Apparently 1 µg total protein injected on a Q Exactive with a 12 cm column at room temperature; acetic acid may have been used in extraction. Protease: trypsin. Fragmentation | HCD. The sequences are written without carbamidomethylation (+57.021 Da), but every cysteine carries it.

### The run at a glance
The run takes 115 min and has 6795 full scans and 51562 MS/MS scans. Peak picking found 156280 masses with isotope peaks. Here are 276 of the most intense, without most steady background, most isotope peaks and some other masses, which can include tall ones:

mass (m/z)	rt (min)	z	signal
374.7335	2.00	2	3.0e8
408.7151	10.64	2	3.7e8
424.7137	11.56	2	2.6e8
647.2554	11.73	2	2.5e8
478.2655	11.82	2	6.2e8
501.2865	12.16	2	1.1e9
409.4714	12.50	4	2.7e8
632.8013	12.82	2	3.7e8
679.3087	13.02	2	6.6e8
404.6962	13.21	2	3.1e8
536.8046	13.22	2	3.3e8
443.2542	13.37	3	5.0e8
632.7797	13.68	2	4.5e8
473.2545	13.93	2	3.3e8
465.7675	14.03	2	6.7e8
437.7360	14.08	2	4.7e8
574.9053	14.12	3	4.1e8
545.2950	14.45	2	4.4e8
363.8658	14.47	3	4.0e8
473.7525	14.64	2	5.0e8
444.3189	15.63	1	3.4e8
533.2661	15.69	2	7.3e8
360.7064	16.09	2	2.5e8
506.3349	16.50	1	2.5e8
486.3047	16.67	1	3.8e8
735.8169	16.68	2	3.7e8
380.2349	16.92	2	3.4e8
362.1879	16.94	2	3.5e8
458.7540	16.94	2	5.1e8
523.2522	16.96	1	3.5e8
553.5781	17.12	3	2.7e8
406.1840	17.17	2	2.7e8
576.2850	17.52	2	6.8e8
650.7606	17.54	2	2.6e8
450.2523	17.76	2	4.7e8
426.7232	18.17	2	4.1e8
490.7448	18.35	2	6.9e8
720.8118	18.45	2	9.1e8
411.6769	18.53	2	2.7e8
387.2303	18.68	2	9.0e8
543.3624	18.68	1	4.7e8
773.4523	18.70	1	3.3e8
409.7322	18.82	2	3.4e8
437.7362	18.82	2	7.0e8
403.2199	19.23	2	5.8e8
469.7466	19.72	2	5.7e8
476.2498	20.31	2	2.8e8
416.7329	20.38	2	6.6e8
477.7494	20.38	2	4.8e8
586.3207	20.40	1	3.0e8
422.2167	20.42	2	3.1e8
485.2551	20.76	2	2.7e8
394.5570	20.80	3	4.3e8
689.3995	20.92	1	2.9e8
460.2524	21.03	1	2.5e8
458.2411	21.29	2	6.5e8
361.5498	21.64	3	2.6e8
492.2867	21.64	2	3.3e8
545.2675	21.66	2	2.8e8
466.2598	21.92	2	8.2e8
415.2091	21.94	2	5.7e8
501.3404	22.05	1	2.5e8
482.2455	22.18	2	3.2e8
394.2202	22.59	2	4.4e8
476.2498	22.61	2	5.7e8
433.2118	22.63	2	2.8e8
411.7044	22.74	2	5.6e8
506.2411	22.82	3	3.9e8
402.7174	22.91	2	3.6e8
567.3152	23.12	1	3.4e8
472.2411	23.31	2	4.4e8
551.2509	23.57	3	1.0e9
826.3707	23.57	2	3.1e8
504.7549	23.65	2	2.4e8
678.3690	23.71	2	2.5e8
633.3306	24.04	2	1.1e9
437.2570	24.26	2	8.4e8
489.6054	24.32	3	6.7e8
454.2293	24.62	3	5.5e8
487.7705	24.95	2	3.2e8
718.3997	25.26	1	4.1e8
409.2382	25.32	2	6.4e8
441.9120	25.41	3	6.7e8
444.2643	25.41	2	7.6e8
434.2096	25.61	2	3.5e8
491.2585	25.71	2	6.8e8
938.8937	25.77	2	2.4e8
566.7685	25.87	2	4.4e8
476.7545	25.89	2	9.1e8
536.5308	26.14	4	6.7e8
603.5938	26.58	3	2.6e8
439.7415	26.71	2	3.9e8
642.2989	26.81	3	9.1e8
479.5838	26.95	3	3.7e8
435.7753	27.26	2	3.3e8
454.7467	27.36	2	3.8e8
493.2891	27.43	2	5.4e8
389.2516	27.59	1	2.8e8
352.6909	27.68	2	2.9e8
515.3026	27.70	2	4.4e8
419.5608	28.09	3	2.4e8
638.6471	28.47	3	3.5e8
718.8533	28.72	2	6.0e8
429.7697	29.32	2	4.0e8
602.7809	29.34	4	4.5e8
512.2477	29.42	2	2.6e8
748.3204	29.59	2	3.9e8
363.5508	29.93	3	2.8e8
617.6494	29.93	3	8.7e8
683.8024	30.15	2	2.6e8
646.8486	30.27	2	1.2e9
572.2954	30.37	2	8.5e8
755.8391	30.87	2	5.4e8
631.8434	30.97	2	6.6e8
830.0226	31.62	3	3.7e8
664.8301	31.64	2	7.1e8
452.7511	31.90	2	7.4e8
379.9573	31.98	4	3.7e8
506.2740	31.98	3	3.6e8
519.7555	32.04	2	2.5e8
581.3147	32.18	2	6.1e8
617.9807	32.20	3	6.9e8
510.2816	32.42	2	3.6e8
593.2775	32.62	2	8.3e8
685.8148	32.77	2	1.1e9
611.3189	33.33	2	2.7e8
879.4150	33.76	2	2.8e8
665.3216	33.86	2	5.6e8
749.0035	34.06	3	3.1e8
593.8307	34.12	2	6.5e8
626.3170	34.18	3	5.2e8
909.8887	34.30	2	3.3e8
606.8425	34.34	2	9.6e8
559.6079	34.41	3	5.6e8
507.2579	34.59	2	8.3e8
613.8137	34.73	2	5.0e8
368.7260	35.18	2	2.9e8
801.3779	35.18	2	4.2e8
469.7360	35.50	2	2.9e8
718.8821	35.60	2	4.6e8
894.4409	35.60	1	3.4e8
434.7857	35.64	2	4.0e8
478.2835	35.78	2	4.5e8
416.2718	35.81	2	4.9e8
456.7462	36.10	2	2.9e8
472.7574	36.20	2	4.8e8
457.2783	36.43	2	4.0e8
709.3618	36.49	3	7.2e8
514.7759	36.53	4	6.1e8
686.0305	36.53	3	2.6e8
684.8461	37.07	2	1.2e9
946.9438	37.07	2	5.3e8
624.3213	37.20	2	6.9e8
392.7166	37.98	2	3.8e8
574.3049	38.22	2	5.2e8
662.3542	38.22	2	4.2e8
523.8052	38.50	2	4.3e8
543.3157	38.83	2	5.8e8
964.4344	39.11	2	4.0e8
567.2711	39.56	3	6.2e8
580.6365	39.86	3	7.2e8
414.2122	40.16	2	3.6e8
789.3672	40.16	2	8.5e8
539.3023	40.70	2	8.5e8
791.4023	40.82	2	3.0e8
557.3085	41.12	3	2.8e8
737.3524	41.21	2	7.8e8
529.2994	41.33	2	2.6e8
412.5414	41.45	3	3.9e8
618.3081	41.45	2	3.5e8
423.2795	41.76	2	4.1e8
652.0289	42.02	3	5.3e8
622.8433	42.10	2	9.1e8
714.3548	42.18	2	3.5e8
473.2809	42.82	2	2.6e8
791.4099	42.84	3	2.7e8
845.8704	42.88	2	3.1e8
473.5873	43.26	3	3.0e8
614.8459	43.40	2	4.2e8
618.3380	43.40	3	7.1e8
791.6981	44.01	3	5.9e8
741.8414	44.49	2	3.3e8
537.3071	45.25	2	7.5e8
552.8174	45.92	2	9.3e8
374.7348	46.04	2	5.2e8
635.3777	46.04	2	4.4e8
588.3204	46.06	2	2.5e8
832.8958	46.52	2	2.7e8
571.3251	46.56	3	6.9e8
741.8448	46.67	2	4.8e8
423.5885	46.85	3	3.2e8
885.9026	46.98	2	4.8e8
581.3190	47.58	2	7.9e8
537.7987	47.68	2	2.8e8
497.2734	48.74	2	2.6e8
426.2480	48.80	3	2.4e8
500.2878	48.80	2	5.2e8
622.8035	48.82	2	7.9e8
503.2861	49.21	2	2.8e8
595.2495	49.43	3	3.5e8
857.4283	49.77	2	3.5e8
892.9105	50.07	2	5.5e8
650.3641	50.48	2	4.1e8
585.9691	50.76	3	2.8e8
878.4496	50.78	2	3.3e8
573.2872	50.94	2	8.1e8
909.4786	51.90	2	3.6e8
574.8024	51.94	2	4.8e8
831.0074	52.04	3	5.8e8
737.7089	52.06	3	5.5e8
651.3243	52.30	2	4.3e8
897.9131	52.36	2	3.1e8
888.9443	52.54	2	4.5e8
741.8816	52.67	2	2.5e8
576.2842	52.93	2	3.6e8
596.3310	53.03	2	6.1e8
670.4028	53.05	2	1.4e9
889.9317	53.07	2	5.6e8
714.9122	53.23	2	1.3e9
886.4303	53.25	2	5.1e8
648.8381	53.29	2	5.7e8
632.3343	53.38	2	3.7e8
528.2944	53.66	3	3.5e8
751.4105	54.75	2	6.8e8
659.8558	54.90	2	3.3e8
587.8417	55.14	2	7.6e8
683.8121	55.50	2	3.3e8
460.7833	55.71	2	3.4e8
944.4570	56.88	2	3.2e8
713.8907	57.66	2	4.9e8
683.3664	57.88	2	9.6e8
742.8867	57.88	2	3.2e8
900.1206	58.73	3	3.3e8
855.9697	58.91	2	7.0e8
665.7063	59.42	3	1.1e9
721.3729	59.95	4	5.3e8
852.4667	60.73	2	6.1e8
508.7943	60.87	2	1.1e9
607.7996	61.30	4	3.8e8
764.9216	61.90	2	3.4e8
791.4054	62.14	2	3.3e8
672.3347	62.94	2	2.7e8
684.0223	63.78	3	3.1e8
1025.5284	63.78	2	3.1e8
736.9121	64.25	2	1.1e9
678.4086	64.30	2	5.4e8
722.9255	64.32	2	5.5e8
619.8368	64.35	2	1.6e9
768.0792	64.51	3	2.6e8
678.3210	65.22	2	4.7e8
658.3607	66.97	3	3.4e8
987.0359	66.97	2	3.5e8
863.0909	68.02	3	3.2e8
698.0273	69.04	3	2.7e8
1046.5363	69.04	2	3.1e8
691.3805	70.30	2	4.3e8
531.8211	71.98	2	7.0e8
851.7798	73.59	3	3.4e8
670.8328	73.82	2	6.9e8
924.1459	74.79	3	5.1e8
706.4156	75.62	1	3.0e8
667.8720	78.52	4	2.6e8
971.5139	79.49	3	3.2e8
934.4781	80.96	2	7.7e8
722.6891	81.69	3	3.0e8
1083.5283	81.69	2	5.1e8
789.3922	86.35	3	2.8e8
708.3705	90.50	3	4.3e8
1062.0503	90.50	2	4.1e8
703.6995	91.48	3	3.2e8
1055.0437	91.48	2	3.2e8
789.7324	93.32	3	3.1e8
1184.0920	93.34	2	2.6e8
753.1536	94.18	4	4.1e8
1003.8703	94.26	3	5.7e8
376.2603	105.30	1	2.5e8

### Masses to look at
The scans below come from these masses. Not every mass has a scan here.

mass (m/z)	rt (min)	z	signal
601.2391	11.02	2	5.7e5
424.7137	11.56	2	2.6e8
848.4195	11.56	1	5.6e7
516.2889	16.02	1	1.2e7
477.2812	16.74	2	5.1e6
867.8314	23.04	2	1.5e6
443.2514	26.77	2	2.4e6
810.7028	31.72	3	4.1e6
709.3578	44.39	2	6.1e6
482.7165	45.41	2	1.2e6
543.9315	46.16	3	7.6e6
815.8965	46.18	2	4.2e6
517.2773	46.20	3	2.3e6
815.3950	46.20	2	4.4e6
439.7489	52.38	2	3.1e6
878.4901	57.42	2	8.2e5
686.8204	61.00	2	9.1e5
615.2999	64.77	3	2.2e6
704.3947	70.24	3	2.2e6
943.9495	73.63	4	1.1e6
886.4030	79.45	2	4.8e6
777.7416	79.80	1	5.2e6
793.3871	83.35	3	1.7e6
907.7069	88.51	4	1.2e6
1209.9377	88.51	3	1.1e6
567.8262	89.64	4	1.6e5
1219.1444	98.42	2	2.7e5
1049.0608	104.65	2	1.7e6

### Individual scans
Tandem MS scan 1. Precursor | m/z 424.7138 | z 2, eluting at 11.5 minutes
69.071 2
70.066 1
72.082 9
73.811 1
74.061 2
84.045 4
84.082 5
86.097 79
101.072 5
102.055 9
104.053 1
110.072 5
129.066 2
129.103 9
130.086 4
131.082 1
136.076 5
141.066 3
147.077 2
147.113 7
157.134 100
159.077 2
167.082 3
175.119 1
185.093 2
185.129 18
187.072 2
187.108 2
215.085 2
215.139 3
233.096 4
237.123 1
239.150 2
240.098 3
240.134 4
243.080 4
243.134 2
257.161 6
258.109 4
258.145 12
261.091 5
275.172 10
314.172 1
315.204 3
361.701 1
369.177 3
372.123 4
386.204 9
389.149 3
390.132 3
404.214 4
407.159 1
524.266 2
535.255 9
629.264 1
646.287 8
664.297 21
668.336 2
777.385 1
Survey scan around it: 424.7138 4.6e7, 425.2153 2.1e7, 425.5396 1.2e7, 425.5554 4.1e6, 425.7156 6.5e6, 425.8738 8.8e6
Fragment matches: E-H2O immonium = 84.045; K-NH3 immonium = 84.082; L/I immonium = 86.097; Q immonium = 101.072; E immonium = 102.055; M immonium = 104.053; y_1-H2O = 129.103; y_1-NH3 = 130.086; y_1 = 147.113; a_2 = 157.134; b_2 = 185.129; internal IE-CO = 215.139; internal EM-CO = 233.096; internal EQ-H2O = 240.098; internal EM-H2O = 243.080; internal IE = 243.134; y_2-H2O = 257.161; internal EQ = 258.109; y_2-NH3 = 258.145; internal EM = 261.091; y_2 = 275.172; b_3 = 314.172; internal EME-H2O = 372.123; y_3-H2O = 386.204; internal MEQ = 389.149; internal EME = 390.132; y_3 = 404.214; y_4 = 535.255; y_5-H2O = 646.287; y_5 = 664.297; y_6 = 777.385
Best hit: AIEMEQK (99%)

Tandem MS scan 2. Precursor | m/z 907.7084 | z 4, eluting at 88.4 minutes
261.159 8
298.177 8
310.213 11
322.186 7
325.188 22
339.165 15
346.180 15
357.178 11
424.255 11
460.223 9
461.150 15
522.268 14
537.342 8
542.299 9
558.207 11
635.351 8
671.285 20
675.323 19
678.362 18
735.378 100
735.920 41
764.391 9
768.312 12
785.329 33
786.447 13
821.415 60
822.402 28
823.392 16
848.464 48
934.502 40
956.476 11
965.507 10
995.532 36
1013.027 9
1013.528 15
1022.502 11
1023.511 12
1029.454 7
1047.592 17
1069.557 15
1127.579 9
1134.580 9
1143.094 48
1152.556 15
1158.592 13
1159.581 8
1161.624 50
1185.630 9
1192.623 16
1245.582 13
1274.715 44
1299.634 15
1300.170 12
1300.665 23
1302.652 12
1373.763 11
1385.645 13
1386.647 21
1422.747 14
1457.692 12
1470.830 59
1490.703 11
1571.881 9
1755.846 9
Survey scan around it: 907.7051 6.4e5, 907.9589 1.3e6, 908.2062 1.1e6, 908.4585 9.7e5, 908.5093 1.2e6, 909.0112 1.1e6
Fragment matches: y_2 = 322.186; internal PIN = 325.188; internal NEI-H2O = 339.165; internal NEI = 357.178; b_4 = 461.150; b_5 = 558.207; b_6 = 671.285; y_5 = 678.362; y_6 = 735.378; b_7-NH3 = 768.312; b_7 = 785.329; y_7 = 848.464; y_16++ = 956.476; y_8 = 995.532; y_17++ = 1013.027; y_17++ isotope = 1013.528; b_9 = 1029.454; y_18++ = 1069.557; y_19-NH3++ = 1134.580; y_19++ = 1143.094; y_9 = 1158.592; y_20++ = 1192.623; y_22++ = 1300.170; y_22++ isotope = 1300.665; y_11 = 1302.652; b_13 = 1490.703; y_15 = 1755.846
Best hit: TDEDPINPFSQVFILRPNNQGSYFIGNEIFR (99%)
Probably co-isolated: MLTPVINLLGEINNFK (2+, m/z 908.51): b_3 = 346.180; y_4 = 522.268; b_5 = 542.299; y_5 = 635.351; y_6 = 764.391; y_7 = 821.415; y_8 = 934.502; y_10 = 1161.624; y_11 = 1274.715; y_13 = 1470.830; y_14 = 1571.881

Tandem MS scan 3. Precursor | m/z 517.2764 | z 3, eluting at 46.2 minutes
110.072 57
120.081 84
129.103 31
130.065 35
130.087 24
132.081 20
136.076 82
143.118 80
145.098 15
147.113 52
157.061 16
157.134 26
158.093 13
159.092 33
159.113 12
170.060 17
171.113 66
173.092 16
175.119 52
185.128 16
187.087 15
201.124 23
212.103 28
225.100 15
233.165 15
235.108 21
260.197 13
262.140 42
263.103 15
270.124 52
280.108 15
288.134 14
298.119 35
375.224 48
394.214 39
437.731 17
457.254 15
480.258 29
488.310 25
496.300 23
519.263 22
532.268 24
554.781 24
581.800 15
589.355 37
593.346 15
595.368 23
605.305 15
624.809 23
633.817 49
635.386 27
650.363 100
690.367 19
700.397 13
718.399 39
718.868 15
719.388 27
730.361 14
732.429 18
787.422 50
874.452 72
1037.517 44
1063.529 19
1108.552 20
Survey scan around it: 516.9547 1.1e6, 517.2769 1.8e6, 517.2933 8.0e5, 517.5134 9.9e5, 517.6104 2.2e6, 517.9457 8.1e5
Fragment matches: H immonium = 110.072; F immonium = 120.081; Y immonium = 136.076; a_2 = 143.118; internal TA-CO = 145.098; y_1-NH3 = 158.093; b_2 = 171.113; internal TA = 173.092; y_1 = 175.119; internal LS = 201.124; internal SH = 225.100; internal AY = 235.108; y_7++ = 394.214; y_8++ = 437.731; y_4 = 480.258; y_9++ = 519.263; y_10++ = 554.781; y_5 = 593.346; y_11++ = 605.305; y_12-H2O++ = 624.809; y_12++ = 633.817; y_6 = 650.363; y_14++ = 718.868; y_7 = 787.422; y_8 = 874.452; y_9 = 1037.517; y_10 = 1108.552
Best hit: LGLGTAYSHGLSFAR (99%)

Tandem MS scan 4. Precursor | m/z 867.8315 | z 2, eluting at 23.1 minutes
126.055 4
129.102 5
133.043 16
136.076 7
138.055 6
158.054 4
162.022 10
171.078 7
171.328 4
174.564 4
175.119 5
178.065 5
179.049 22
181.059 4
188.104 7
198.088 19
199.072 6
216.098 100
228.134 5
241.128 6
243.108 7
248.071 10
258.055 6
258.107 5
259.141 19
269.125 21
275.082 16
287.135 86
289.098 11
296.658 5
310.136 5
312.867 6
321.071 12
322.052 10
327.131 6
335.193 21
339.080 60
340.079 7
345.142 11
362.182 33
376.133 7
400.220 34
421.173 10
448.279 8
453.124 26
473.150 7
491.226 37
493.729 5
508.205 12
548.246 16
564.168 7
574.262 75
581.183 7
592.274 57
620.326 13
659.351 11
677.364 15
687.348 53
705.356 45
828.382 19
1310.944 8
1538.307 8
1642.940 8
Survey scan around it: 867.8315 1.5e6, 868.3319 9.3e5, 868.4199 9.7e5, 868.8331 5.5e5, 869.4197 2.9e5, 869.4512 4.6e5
Fragment matches: C(cam) immonium = 133.043; Y immonium = 136.076; y_1 = 179.049; a_2 = 188.104; b_2-H2O = 198.088; b_2-NH3 = 199.072; b_2 = 216.098; a_3 = 259.141; b_3-H2O = 269.125; b_3 = 287.135; y_2-H2O = 321.071; internal SQE-H2O = 327.131; y_2 = 339.080; internal SQE = 345.142; b_4 = 400.220; y_3 = 453.124; internal YSQE = 508.205; y_4 = 581.183
Best hit: NTAIYSQESCQNCC (99%)

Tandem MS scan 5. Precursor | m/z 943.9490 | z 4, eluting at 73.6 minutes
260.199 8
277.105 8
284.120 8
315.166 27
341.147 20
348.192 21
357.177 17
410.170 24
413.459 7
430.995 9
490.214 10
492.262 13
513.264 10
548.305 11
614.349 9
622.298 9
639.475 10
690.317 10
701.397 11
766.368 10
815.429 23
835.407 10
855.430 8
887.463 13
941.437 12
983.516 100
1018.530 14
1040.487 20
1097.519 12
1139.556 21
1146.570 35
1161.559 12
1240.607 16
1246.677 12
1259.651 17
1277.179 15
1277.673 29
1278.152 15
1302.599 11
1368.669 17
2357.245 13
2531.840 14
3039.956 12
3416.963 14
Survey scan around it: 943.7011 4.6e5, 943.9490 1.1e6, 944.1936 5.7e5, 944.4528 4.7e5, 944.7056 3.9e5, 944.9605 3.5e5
Fragment matches: internal PDQ = 341.147; b_3 = 348.192; internal VAAD = 357.177; y_10++ = 492.262; b_5 = 548.305; y_6 = 614.349; y_7 = 701.397; y_8 = 815.429; y_16-NH3++ = 835.407; y_10 = 983.516; b_9 = 1018.530; y_11 = 1146.570; y_12 = 1259.651
Best hit: AIYLSGWQVAADANSAGDMYPDQSLYPANSGPELAK with an M+2 precursor (70%); alternatively AIYLSGWQVAADAN[+0.9840]SAGDMYPDQSLYPANSGPELAK with an M+1 precursor (15%)
Deamidation and a 13C precursor both add about 1 Da.

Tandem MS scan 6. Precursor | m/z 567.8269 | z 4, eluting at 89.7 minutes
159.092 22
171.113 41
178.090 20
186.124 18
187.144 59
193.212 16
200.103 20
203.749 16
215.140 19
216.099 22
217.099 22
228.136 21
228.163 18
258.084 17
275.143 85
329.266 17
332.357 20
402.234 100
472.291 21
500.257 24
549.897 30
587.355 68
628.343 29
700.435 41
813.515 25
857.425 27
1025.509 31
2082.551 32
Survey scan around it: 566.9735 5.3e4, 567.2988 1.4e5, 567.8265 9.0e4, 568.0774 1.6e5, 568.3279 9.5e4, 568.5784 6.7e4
Fragment matches: b_2 = 171.113; y_2-H2O = 186.124; y_4 = 402.234; y_6 = 587.355; b_11++ = 628.343; y_7 = 700.435; y_8 = 813.515
Best hit: LGLFNAEFHLLEALIGKPTGK (90%)

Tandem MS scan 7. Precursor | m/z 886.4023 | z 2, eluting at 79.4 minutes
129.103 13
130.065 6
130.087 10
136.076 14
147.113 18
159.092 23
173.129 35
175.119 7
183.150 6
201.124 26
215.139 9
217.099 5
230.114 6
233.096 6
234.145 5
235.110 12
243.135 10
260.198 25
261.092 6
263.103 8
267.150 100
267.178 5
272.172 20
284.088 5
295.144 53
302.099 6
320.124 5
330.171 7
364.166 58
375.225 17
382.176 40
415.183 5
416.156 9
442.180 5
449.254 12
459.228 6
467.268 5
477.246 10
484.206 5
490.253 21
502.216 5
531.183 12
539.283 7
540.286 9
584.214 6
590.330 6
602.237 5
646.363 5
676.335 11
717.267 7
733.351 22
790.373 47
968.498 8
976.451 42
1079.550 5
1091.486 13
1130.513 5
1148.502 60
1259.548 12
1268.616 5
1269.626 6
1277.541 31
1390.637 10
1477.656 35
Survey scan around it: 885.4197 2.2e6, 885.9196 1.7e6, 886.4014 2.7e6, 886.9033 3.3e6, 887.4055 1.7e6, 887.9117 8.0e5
Fragment matches: y_1-H2O = 129.103; y_1-NH3 = 130.087; y_1 = 147.113; W immonium = 159.092; internal SL-CO = 173.129; internal SL = 201.124; internal LE-CO = 215.139; internal FS-H2O = 217.099; internal FS = 235.110; internal LE = 243.135; y_2 = 260.198; a_2 = 267.150; internal EGD-H2O = 284.088; b_2 = 295.144; internal EGD = 302.099; b_3-H2O = 364.166; y_3 = 375.225; b_3 = 382.176; internal LEGD = 415.183; internal GDWG = 416.156; b_4-H2O = 477.246; y_4 = 490.253; y_5 = 676.335; y_6 = 733.351; y_7 = 790.373; y_8 = 976.451; y_9 = 1091.486; y_10 = 1148.502; y_11 = 1277.541; y_12 = 1390.637; y_13 = 1477.656
Best hit: FFSLEGDWGGWDDLK (99%)

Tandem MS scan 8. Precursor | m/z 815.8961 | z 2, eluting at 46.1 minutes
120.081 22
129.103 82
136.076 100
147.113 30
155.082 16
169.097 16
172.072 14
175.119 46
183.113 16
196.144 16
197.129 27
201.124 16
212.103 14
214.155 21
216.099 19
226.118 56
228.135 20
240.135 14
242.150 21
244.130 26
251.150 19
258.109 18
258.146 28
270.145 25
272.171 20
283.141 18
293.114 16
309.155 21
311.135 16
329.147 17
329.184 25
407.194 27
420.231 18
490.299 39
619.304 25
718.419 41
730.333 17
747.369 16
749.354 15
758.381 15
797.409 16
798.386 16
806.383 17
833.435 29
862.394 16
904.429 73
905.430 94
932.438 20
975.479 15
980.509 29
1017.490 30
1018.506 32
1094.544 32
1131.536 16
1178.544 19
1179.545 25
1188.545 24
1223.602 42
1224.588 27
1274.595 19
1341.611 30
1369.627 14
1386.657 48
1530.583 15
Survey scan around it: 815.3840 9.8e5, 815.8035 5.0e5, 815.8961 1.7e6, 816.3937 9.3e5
Fragment matches: F immonium = 120.081; Y immonium = 136.076; y_1 = 175.119; b_2-H2O = 226.118; b_2 = 244.130; b_3 = 407.194; y_4 = 490.299; y_6 = 718.419; y_12-NH3++ = 749.354; p-H2O++ = 806.383; y_7 = 833.435; y_8 = 980.509; y_9 = 1094.544; y_10 = 1223.602; y_11-NH3 = 1369.627; y_11 = 1386.657
Best hit: DKYENFDLDTTLR with an M+1 precursor (99%)

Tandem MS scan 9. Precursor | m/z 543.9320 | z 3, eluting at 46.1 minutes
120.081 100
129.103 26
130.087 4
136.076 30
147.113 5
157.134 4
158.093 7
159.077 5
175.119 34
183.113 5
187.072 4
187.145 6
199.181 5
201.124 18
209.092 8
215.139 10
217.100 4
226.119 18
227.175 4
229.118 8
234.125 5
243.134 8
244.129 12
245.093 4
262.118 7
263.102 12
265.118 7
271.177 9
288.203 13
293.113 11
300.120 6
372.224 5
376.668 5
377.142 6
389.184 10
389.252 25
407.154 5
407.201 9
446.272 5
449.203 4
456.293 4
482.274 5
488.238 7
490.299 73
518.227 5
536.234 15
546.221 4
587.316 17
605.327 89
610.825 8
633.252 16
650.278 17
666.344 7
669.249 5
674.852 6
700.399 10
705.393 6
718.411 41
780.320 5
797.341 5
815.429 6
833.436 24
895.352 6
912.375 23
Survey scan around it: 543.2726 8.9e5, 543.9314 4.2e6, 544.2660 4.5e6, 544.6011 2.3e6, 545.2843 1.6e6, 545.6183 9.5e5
Fragment matches: F immonium = 120.081; Y immonium = 136.076; y_1-NH3 = 158.093; y_1 = 175.119; internal TL-CO = 187.145; internal DL-CO = 201.124; internal TL = 215.139; b_2-H2O = 226.119; internal DL = 229.118; internal NF-CO = 234.125; b_2 = 244.129; internal NF = 262.118; internal FD = 263.102; internal YE-CO = 265.118; y_2-NH3 = 271.177; y_2 = 288.203; internal YE = 293.113; y_3-NH3 = 372.224; b_3-H2O = 389.184; y_3 = 389.252; internal YEN = 407.154; y_4 = 490.299; b_4-H2O = 518.227; b_4 = 536.234; y_5-H2O = 587.316; y_5 = 605.327; b_5-NH3 = 633.252; b_5 = 650.278; y_6-H2O = 700.399; y_6 = 718.411; b_6-NH3 = 780.320; b_6 = 797.341; y_7-H2O = 815.429; y_7 = 833.436; b_7-NH3 = 895.352; b_7 = 912.375
Best hit: DKYENFDLDTTLR (99%)

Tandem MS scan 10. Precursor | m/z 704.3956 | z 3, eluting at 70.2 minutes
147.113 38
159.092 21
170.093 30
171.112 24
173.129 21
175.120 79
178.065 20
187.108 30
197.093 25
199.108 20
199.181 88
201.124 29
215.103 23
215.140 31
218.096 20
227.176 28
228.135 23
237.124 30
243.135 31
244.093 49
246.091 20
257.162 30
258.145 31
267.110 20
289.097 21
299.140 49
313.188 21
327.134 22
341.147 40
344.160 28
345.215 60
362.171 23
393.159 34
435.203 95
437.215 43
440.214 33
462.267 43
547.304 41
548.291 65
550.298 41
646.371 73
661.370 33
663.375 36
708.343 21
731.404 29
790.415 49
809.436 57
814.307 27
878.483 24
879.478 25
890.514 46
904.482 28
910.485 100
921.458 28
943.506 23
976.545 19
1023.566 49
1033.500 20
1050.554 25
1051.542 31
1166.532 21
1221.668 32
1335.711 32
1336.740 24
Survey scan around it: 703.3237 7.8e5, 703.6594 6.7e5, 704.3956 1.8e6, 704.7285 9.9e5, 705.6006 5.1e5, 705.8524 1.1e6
Fragment matches: y_1 = 175.120; a_2 = 199.181; b_2 = 227.176; internal GIEH = 437.215; y_4 = 547.304; y_5 = 646.371; y_6 = 809.436; b_8 = 890.514; y_7 = 910.485; y_8 = 1023.566; y_10 = 1221.668; y_11 = 1335.711
Best hit: LLGIEHINPTLTYVQLMR (99%)

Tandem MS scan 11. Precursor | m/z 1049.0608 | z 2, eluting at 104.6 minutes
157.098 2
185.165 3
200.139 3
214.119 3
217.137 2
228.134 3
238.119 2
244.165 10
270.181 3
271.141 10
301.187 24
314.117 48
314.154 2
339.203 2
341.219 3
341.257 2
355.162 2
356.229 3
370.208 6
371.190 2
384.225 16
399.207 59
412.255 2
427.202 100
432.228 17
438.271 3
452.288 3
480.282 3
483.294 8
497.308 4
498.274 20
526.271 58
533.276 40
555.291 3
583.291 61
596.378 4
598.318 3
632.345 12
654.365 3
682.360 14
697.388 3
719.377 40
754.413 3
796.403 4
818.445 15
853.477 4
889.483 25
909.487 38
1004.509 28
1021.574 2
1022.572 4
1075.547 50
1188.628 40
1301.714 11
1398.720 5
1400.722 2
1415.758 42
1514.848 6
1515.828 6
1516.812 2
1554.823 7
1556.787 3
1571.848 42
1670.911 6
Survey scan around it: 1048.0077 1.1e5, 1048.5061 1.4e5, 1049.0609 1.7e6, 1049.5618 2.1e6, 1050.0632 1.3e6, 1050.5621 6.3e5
Fragment matches: internal VG = 157.098; internal NL-CO = 200.139; internal VN = 214.119; internal NL = 228.134; y_2 = 244.165; internal LVG = 270.181; internal GVN = 271.141; y_3 = 301.187; b_3 = 314.117; internal NLL = 341.219; internal VGVN = 370.208; internal LADA = 371.190; internal GVNL = 384.225; a_4 = 399.207; internal NLLA = 412.255; b_4 = 427.202; y_4 = 432.228; a_5 = 498.274; b_5 = 526.271; y_5 = 533.276; b_6 = 583.291; y_6 = 632.345; a_7 = 654.365; b_7 = 682.360; y_7 = 719.377; b_8 = 796.403; y_8 = 818.445; y_9 = 889.483; b_9 = 909.487; y_10 = 1004.509; b_10 = 1022.572; y_11 = 1075.547; y_12 = 1188.628; y_13 = 1301.714; y_14-NH3 = 1398.720; y_14 = 1415.758; y_16-NH3 = 1554.823; y_16 = 1571.848; y_17 = 1670.911
Best hit: [-17.0265]-QAMLVGVNLLADAVSVTMGPK (99%)

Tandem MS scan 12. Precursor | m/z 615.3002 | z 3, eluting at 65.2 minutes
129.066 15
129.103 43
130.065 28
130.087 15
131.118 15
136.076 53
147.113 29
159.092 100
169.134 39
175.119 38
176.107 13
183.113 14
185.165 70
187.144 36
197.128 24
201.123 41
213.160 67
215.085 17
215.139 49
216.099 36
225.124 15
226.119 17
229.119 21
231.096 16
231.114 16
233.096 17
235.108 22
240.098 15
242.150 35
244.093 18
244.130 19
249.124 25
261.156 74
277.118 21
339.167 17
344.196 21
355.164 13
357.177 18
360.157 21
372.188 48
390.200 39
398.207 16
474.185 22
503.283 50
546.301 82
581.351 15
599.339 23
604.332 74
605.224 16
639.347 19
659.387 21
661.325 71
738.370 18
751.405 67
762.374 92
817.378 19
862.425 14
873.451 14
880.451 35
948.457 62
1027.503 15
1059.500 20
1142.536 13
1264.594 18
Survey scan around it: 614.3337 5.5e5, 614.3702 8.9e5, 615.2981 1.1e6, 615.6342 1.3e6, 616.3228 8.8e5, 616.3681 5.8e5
Fragment matches: y_1-H2O = 129.103; y_1-NH3 = 130.087; y_1 = 147.113; a_2 = 185.165; b_2 = 213.160; y_2-NH3 = 244.130; y_2 = 261.156; internal LEN-H2O = 339.167; internal LEN = 357.177; y_3-H2O = 372.188; y_3 = 390.200; internal TEQD = 474.185; y_4 = 503.283; y_5 = 604.332; y_6 = 751.405; b_7 = 817.378; y_7-H2O = 862.425; y_7 = 880.451; y_8 = 1027.503; y_9 = 1142.536
Best hit: VLMTEQDFEFTLENK (99%)

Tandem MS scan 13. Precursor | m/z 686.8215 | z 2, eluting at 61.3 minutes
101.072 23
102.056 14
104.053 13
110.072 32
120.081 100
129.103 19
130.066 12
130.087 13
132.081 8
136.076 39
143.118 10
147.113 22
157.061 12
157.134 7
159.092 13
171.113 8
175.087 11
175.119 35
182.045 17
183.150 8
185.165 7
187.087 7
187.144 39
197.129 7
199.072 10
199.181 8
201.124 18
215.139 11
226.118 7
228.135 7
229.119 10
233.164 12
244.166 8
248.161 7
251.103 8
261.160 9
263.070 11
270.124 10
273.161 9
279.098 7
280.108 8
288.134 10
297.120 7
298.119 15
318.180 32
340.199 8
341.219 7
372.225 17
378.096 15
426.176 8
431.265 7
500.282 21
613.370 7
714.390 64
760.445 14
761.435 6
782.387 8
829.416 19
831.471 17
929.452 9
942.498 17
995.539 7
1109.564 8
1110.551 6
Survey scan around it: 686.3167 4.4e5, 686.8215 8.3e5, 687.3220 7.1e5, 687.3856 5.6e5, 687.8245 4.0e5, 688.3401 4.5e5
Fragment matches: M immonium = 104.053; F immonium = 120.081; Y immonium = 136.076; y_1 = 175.119; b_2-CH4SO = 199.072; b_2 = 263.070; b_3 = 378.096; y_4 = 500.282; y_5 = 613.370; y_7 = 831.471; y_9 = 1109.564
Best hit: DM[+15.9949]DYAFLPIDR with an M+1 precursor (85%)
Probably co-isolated: GLFIIDPSQNLR (2+, m/z 686.89): b_2 = 171.113; b_3 = 318.180; b_4 = 431.265; y_6 = 714.390; y_7 = 829.416; y_8 = 942.498

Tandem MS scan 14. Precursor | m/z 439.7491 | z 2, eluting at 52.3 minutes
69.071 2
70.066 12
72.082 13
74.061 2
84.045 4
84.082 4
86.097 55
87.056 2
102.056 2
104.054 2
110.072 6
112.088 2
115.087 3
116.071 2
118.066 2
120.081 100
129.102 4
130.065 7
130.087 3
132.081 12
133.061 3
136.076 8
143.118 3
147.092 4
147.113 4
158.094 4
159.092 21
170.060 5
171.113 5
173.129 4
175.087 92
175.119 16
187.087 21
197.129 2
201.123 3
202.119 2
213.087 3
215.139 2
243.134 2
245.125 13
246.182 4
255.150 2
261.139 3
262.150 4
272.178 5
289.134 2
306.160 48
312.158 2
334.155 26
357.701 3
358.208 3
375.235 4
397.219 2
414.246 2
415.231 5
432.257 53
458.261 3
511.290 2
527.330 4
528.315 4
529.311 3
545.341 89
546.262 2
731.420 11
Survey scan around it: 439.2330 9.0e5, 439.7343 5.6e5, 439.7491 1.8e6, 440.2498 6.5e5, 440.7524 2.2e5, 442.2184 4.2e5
Fragment matches: L/I immonium = 86.097; R-NH3 immonium = 112.088; F immonium = 120.081; internal IG-CO = 143.118; y_1-NH3 = 158.094; W immonium = 159.092; internal IG = 171.113; internal LS-CO = 173.129; y_1 = 175.119; internal LS = 201.123; y_2-NH3 = 245.125; y_2 = 262.150; a_2 = 306.160; b_2 = 334.155; y_6-NH3++ = 357.701; y_3-NH3 = 358.208; y_3 = 375.235; y_4-H2O = 414.246; y_4-NH3 = 415.231; y_4 = 432.257; y_5-H2O = 527.330; y_5-NH3 = 528.315; y_5 = 545.341; y_6 = 731.420
Best hit: FWIGLSR (99%)

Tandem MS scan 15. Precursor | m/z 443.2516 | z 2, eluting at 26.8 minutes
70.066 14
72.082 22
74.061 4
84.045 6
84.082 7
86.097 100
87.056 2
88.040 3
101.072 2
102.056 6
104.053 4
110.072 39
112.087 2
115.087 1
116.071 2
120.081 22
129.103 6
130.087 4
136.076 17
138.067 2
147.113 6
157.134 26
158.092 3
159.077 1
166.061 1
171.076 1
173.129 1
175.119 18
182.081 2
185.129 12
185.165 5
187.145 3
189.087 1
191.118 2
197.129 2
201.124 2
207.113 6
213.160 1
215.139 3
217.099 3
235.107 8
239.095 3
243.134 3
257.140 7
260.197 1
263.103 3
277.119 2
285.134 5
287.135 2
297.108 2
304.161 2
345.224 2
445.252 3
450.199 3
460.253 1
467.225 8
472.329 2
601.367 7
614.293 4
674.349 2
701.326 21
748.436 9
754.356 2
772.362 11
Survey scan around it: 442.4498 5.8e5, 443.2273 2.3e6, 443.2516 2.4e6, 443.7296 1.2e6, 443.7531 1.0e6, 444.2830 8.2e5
Fragment matches: E-H2O immonium = 84.045; L/I immonium = 86.097; E immonium = 102.056; H immonium = 110.072; R-NH3 immonium = 112.087; F immonium = 120.081; internal LA-CO = 157.134; y_1-NH3 = 158.092; y_1 = 175.119; internal LA = 185.129; internal EI-CO = 215.139; internal EI = 243.134; a_2 = 257.140; internal FE = 277.119; b_2 = 285.134; y_4 = 472.329; y_5 = 601.367; y_6 = 748.436
Best hit: HFEILAR (95%)

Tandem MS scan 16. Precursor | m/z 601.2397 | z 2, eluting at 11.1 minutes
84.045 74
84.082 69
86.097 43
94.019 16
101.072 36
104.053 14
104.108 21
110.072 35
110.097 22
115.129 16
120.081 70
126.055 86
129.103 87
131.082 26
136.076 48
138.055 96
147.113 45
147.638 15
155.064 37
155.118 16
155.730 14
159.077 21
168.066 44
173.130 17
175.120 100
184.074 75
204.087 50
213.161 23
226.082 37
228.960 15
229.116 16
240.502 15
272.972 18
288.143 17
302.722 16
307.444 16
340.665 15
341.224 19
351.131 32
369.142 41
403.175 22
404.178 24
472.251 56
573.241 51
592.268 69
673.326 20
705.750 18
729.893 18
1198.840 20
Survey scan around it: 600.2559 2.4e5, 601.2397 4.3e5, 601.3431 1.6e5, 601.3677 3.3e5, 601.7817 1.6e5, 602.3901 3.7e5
Fragment matches: nothing assigned
Best hit: unidentified

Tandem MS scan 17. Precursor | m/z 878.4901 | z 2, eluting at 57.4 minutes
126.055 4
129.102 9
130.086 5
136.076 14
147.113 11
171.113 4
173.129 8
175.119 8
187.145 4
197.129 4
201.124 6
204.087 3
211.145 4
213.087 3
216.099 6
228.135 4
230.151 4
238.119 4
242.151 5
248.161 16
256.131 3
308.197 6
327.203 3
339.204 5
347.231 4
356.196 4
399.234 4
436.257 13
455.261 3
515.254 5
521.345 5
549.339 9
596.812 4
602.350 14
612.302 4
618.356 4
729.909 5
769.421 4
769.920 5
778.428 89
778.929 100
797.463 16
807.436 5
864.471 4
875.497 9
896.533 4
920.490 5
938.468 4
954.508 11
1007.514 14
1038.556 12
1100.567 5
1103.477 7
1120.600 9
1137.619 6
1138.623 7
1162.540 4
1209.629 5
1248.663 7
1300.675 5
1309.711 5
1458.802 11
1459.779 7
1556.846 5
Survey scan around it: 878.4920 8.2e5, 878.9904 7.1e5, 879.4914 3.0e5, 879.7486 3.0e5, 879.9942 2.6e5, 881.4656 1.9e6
Fragment matches: y_1-H2O = 129.102; y_1-NH3 = 130.086; y_1 = 147.113; a_2 = 173.129; b_2 = 201.124; y_2-H2O = 230.151; internal PSA-H2O = 238.119; y_2 = 248.161; internal PSA = 256.131; internal LPP = 308.197; internal PLQ = 339.204; y_3 = 347.231; internal PPLQ = 436.257; internal PPLQI = 549.339; y_6 = 602.350; b_6-H2O = 618.356; y_14++ = 729.909; y_15-H2O++ = 769.421; y_15-NH3++ = 769.920; y_15++ = 778.428; y_15++ isotope = 778.929; b_9-H2O = 875.497; y_9 = 920.490; y_10 = 1007.514; y_11 = 1120.600; y_12 = 1248.663; y_14 = 1458.802
Best hit: SLPPLQISGNFPSAVTK (99%)

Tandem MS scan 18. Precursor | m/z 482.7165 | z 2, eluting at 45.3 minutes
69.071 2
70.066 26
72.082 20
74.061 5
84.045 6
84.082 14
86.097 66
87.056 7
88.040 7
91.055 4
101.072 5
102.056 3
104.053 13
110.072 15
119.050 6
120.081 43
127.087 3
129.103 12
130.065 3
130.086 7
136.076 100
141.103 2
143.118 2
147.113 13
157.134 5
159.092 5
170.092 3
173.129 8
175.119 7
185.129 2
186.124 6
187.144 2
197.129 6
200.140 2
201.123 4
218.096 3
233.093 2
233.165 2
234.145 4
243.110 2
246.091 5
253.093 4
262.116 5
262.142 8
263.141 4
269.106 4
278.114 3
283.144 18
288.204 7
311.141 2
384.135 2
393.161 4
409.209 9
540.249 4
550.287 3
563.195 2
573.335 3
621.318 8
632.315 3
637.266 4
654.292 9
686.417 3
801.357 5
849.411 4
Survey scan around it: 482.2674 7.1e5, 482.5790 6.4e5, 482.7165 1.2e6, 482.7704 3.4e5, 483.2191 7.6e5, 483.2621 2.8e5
Fragment matches: K-NH3 immonium = 84.082; N immonium = 87.056; D immonium = 88.040; M immonium = 104.053; F immonium = 120.081; y_1-H2O = 129.103; y_1-NH3 = 130.086; Y immonium = 136.076; y_1 = 147.113; internal NM-CO = 218.096; internal NM = 246.091; y_4-NH3++ = 262.116; y_2 = 262.142; a_2 = 283.144; b_2 = 311.141; internal FNM = 393.161; y_3 = 409.209; y_4 = 540.249; y_5-NH3 = 637.266; y_5 = 654.292; y_6 = 801.357
Best hit: YFNMFDK (99%)

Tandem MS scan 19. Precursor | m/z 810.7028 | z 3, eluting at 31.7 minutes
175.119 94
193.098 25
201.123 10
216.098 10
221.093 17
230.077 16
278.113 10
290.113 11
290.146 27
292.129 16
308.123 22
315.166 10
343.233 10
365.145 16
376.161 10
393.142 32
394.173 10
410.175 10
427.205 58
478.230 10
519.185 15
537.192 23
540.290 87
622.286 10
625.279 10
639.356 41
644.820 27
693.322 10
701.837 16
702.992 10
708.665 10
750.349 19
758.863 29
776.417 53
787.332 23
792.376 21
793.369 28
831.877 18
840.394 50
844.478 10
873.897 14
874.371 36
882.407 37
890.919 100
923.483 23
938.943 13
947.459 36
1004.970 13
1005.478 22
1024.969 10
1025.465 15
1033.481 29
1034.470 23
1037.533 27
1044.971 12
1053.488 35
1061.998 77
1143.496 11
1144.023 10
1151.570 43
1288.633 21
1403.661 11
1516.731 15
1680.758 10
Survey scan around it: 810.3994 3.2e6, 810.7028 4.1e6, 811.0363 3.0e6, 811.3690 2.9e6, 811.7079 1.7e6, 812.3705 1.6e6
Fragment matches: y_1 = 175.119; internal GY-CO = 193.098; internal GY = 221.093; internal GGD = 230.077; internal YN = 278.113; b_3-H2O = 290.113; y_2 = 290.146; b_3 = 308.123; b_4 = 365.145; internal NNF = 376.161; internal YGGD = 393.142; y_3-NH3 = 410.175; y_3 = 427.205; b_6-H2O = 519.185; b_6 = 537.192; y_4 = 540.290; y_5 = 639.356; y_10++ = 644.820; y_11-NH3++ = 693.322; y_11++ = 701.837; y_12-NH3++ = 750.349; y_12++ = 758.863; y_6 = 776.417; y_13-NH3++ = 831.877; y_13++ = 840.394; y_14-NH3++ = 882.407; y_14++ = 890.919; y_7 = 923.483; y_15-NH3++ = 938.943; y_15++ = 947.459; y_16++ = 1004.970; y_16++ isotope = 1005.478; y_17-NH3++ = 1024.969; y_17-NH3++ isotope = 1025.465; y_17++ = 1033.481; y_8 = 1037.533; y_18-NH3++ = 1053.488; y_18++ = 1061.998; y_9 = 1151.570; y_10 = 1288.633; y_12 = 1516.731
Best hit: SGYGGDITYNNHNNFHVLHDR (99%)

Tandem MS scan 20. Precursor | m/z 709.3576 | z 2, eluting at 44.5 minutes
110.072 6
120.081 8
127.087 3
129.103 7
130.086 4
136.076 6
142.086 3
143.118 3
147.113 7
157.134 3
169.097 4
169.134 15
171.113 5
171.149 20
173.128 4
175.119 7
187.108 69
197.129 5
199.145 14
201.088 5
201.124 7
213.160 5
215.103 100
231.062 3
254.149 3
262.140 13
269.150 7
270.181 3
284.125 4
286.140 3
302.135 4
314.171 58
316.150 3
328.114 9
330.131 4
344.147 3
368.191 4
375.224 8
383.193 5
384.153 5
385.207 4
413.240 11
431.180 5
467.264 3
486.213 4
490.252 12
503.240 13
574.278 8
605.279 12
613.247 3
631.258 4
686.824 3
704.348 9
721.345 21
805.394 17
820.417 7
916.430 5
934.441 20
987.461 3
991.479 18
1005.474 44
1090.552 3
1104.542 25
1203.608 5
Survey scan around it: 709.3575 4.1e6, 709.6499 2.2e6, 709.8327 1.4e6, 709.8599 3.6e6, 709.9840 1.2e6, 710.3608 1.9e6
Fragment matches: y_1-H2O = 129.103; y_1-NH3 = 130.086; internal VA-CO = 143.118; y_1 = 147.113; internal VA = 171.113; internal VV-CO = 171.149; internal TV-CO = 173.128; a_2 = 187.108; internal VV = 199.145; internal AE = 201.088; internal TV = 201.124; b_2 = 215.103; internal DD = 231.062; y_2 = 262.140; internal VVA = 270.181; internal AET-H2O = 284.125; internal AET = 302.135; b_3 = 314.171; internal TVD = 316.150; internal VDD = 330.131; internal DDI = 344.147; y_3 = 375.224; b_4 = 413.240; internal TVDD = 431.180; y_4 = 490.252; y_9++ = 503.240; y_5 = 605.279; y_6 = 704.348; y_7 = 805.394; y_8-H2O = 916.430; y_8 = 934.441; y_9-H2O = 987.461; y_9 = 1005.474; y_10 = 1104.542; y_11 = 1203.608
Best hit: DVVVAETVDDIDK (99%)

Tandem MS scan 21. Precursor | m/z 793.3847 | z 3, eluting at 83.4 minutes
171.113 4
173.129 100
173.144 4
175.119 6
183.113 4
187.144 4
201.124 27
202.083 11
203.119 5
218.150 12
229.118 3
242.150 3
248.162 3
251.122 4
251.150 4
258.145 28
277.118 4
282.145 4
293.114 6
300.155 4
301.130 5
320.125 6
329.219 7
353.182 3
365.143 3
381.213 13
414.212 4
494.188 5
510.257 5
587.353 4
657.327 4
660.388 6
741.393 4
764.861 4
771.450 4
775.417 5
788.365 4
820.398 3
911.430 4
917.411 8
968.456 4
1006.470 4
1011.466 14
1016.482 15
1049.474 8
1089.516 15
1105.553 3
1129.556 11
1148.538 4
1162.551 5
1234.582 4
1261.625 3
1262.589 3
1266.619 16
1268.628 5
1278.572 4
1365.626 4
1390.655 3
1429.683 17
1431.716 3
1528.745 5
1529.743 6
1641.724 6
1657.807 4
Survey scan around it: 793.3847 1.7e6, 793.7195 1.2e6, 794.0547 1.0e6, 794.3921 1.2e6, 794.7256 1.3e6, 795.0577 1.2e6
Fragment matches: internal IG = 171.113; a_2 = 173.129; b_2-H2O = 183.113; b_2 = 201.124; internal SN = 202.083; y_2 = 218.150; internal EV = 229.118; internal HL = 251.150; b_3 = 258.145; internal FE = 277.118; internal YE = 293.114; internal YH = 301.130; internal SNY = 365.143; y_3 = 381.213; internal YHL = 414.212; internal SNYE = 494.188; y_4 = 510.257; y_5 = 657.327; y_6 = 788.365; y_13-H2O++ = 820.398; y_7 = 917.411; y_16++ = 1011.466; y_8 = 1016.482; y_18++ = 1089.516; y_9 = 1129.556; y_10 = 1266.619; y_11 = 1429.683; y_12 = 1528.745; y_12 isotope = 1529.743; y_13 = 1657.807
Best hit: SIGVSNYEVYHLVEMFEYAK (99%)

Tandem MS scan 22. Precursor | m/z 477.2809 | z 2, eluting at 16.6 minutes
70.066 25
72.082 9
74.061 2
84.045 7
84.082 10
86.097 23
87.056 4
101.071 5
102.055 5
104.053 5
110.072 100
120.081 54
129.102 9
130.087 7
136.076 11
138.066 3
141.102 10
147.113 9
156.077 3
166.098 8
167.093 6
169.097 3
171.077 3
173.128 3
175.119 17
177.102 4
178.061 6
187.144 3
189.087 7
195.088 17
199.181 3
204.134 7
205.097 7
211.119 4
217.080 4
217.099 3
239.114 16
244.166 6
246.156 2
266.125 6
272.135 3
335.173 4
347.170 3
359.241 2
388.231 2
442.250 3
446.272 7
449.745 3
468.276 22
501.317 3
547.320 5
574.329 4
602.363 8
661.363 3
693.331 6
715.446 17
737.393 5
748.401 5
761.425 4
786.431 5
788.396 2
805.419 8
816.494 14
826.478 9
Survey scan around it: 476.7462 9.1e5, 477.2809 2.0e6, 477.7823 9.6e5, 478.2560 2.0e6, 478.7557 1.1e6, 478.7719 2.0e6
Fragment matches: V immonium = 72.082; T immonium = 74.061; L/I immonium = 86.097; N immonium = 87.056; H immonium = 110.072; y_1 = 175.119; a_2 = 211.119; b_2 = 239.114; y_2-NH3 = 272.135; y_3 = 388.231; p-H2O++ = 468.276; y_4 = 501.317; y_5 = 602.363; y_6 = 715.446; b_7-H2O = 761.425; y_7 = 816.494
Best hit: HTLTLVNR (99%)

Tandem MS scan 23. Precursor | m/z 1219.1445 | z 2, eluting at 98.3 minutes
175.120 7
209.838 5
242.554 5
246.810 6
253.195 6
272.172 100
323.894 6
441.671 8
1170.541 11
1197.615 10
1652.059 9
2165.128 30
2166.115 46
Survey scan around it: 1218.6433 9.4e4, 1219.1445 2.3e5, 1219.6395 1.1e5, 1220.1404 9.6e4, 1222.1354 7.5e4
Fragment matches: y_1 = 175.120; y_2 = 272.172; b_21 = 2165.128; b_21 isotope = 2166.115
Best hit: ALQRTILALHEGDSVDVASTSPR with an M+1 precursor (45%); alternatively TVARVPGPAFGHQIAYCNLLPR (10%); alternatively ALQ[+0.9840]RTILALHEGDSVDVASTSPR (5%)

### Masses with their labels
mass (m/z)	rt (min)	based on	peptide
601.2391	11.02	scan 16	unknown
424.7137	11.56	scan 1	AIEMEQK
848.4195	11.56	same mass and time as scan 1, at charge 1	AIEMEQK
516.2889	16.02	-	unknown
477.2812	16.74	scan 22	HTLTLVNR
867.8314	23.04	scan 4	NTAIYSQESCQNCC
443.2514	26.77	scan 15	HFEILAR
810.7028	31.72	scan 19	SGYGGDITYNNHNNFHVLHDR
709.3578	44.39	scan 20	DVVVAETVDDIDK
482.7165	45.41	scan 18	YFNMFDK
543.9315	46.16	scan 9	DKYENFDLDTTLR
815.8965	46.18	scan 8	DKYENFDLDTTLR with an M+1 precursor
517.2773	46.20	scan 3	LGLGTAYSHGLSFAR
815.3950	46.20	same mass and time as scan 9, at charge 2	DKYENFDLDTTLR
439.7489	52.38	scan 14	FWIGLSR
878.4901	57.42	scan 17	SLPPLQISGNFPSAVTK
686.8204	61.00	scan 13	DM[+15.9949]DYAFLPIDR with an M+1 precursor
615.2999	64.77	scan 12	VLMTEQDFEFTLENK
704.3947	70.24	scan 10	LLGIEHINPTLTYVQLMR
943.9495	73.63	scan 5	AIYLSGWQVAADANSAGDMYPDQSLYPANSGPELAK with an M+2 precursor (uncertain)
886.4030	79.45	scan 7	FFSLEGDWGGWDDLK
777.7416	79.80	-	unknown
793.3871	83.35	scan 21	SIGVSNYEVYHLVEMFEYAK
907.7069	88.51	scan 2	TDEDPINPFSQVFILRPNNQGSYFIGNEIFR
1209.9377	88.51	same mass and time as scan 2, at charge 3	TDEDPINPFSQVFILRPNNQGSYFIGNEIFR
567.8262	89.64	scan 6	LGLFNAEFHLLEALIGKPTGK
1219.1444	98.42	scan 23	ALQRTILALHEGDSVDVASTSPR with an M+1 precursor (only a guess)
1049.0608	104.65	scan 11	[-17.0265]-QAMLVGVNLLADAVSVTMGPK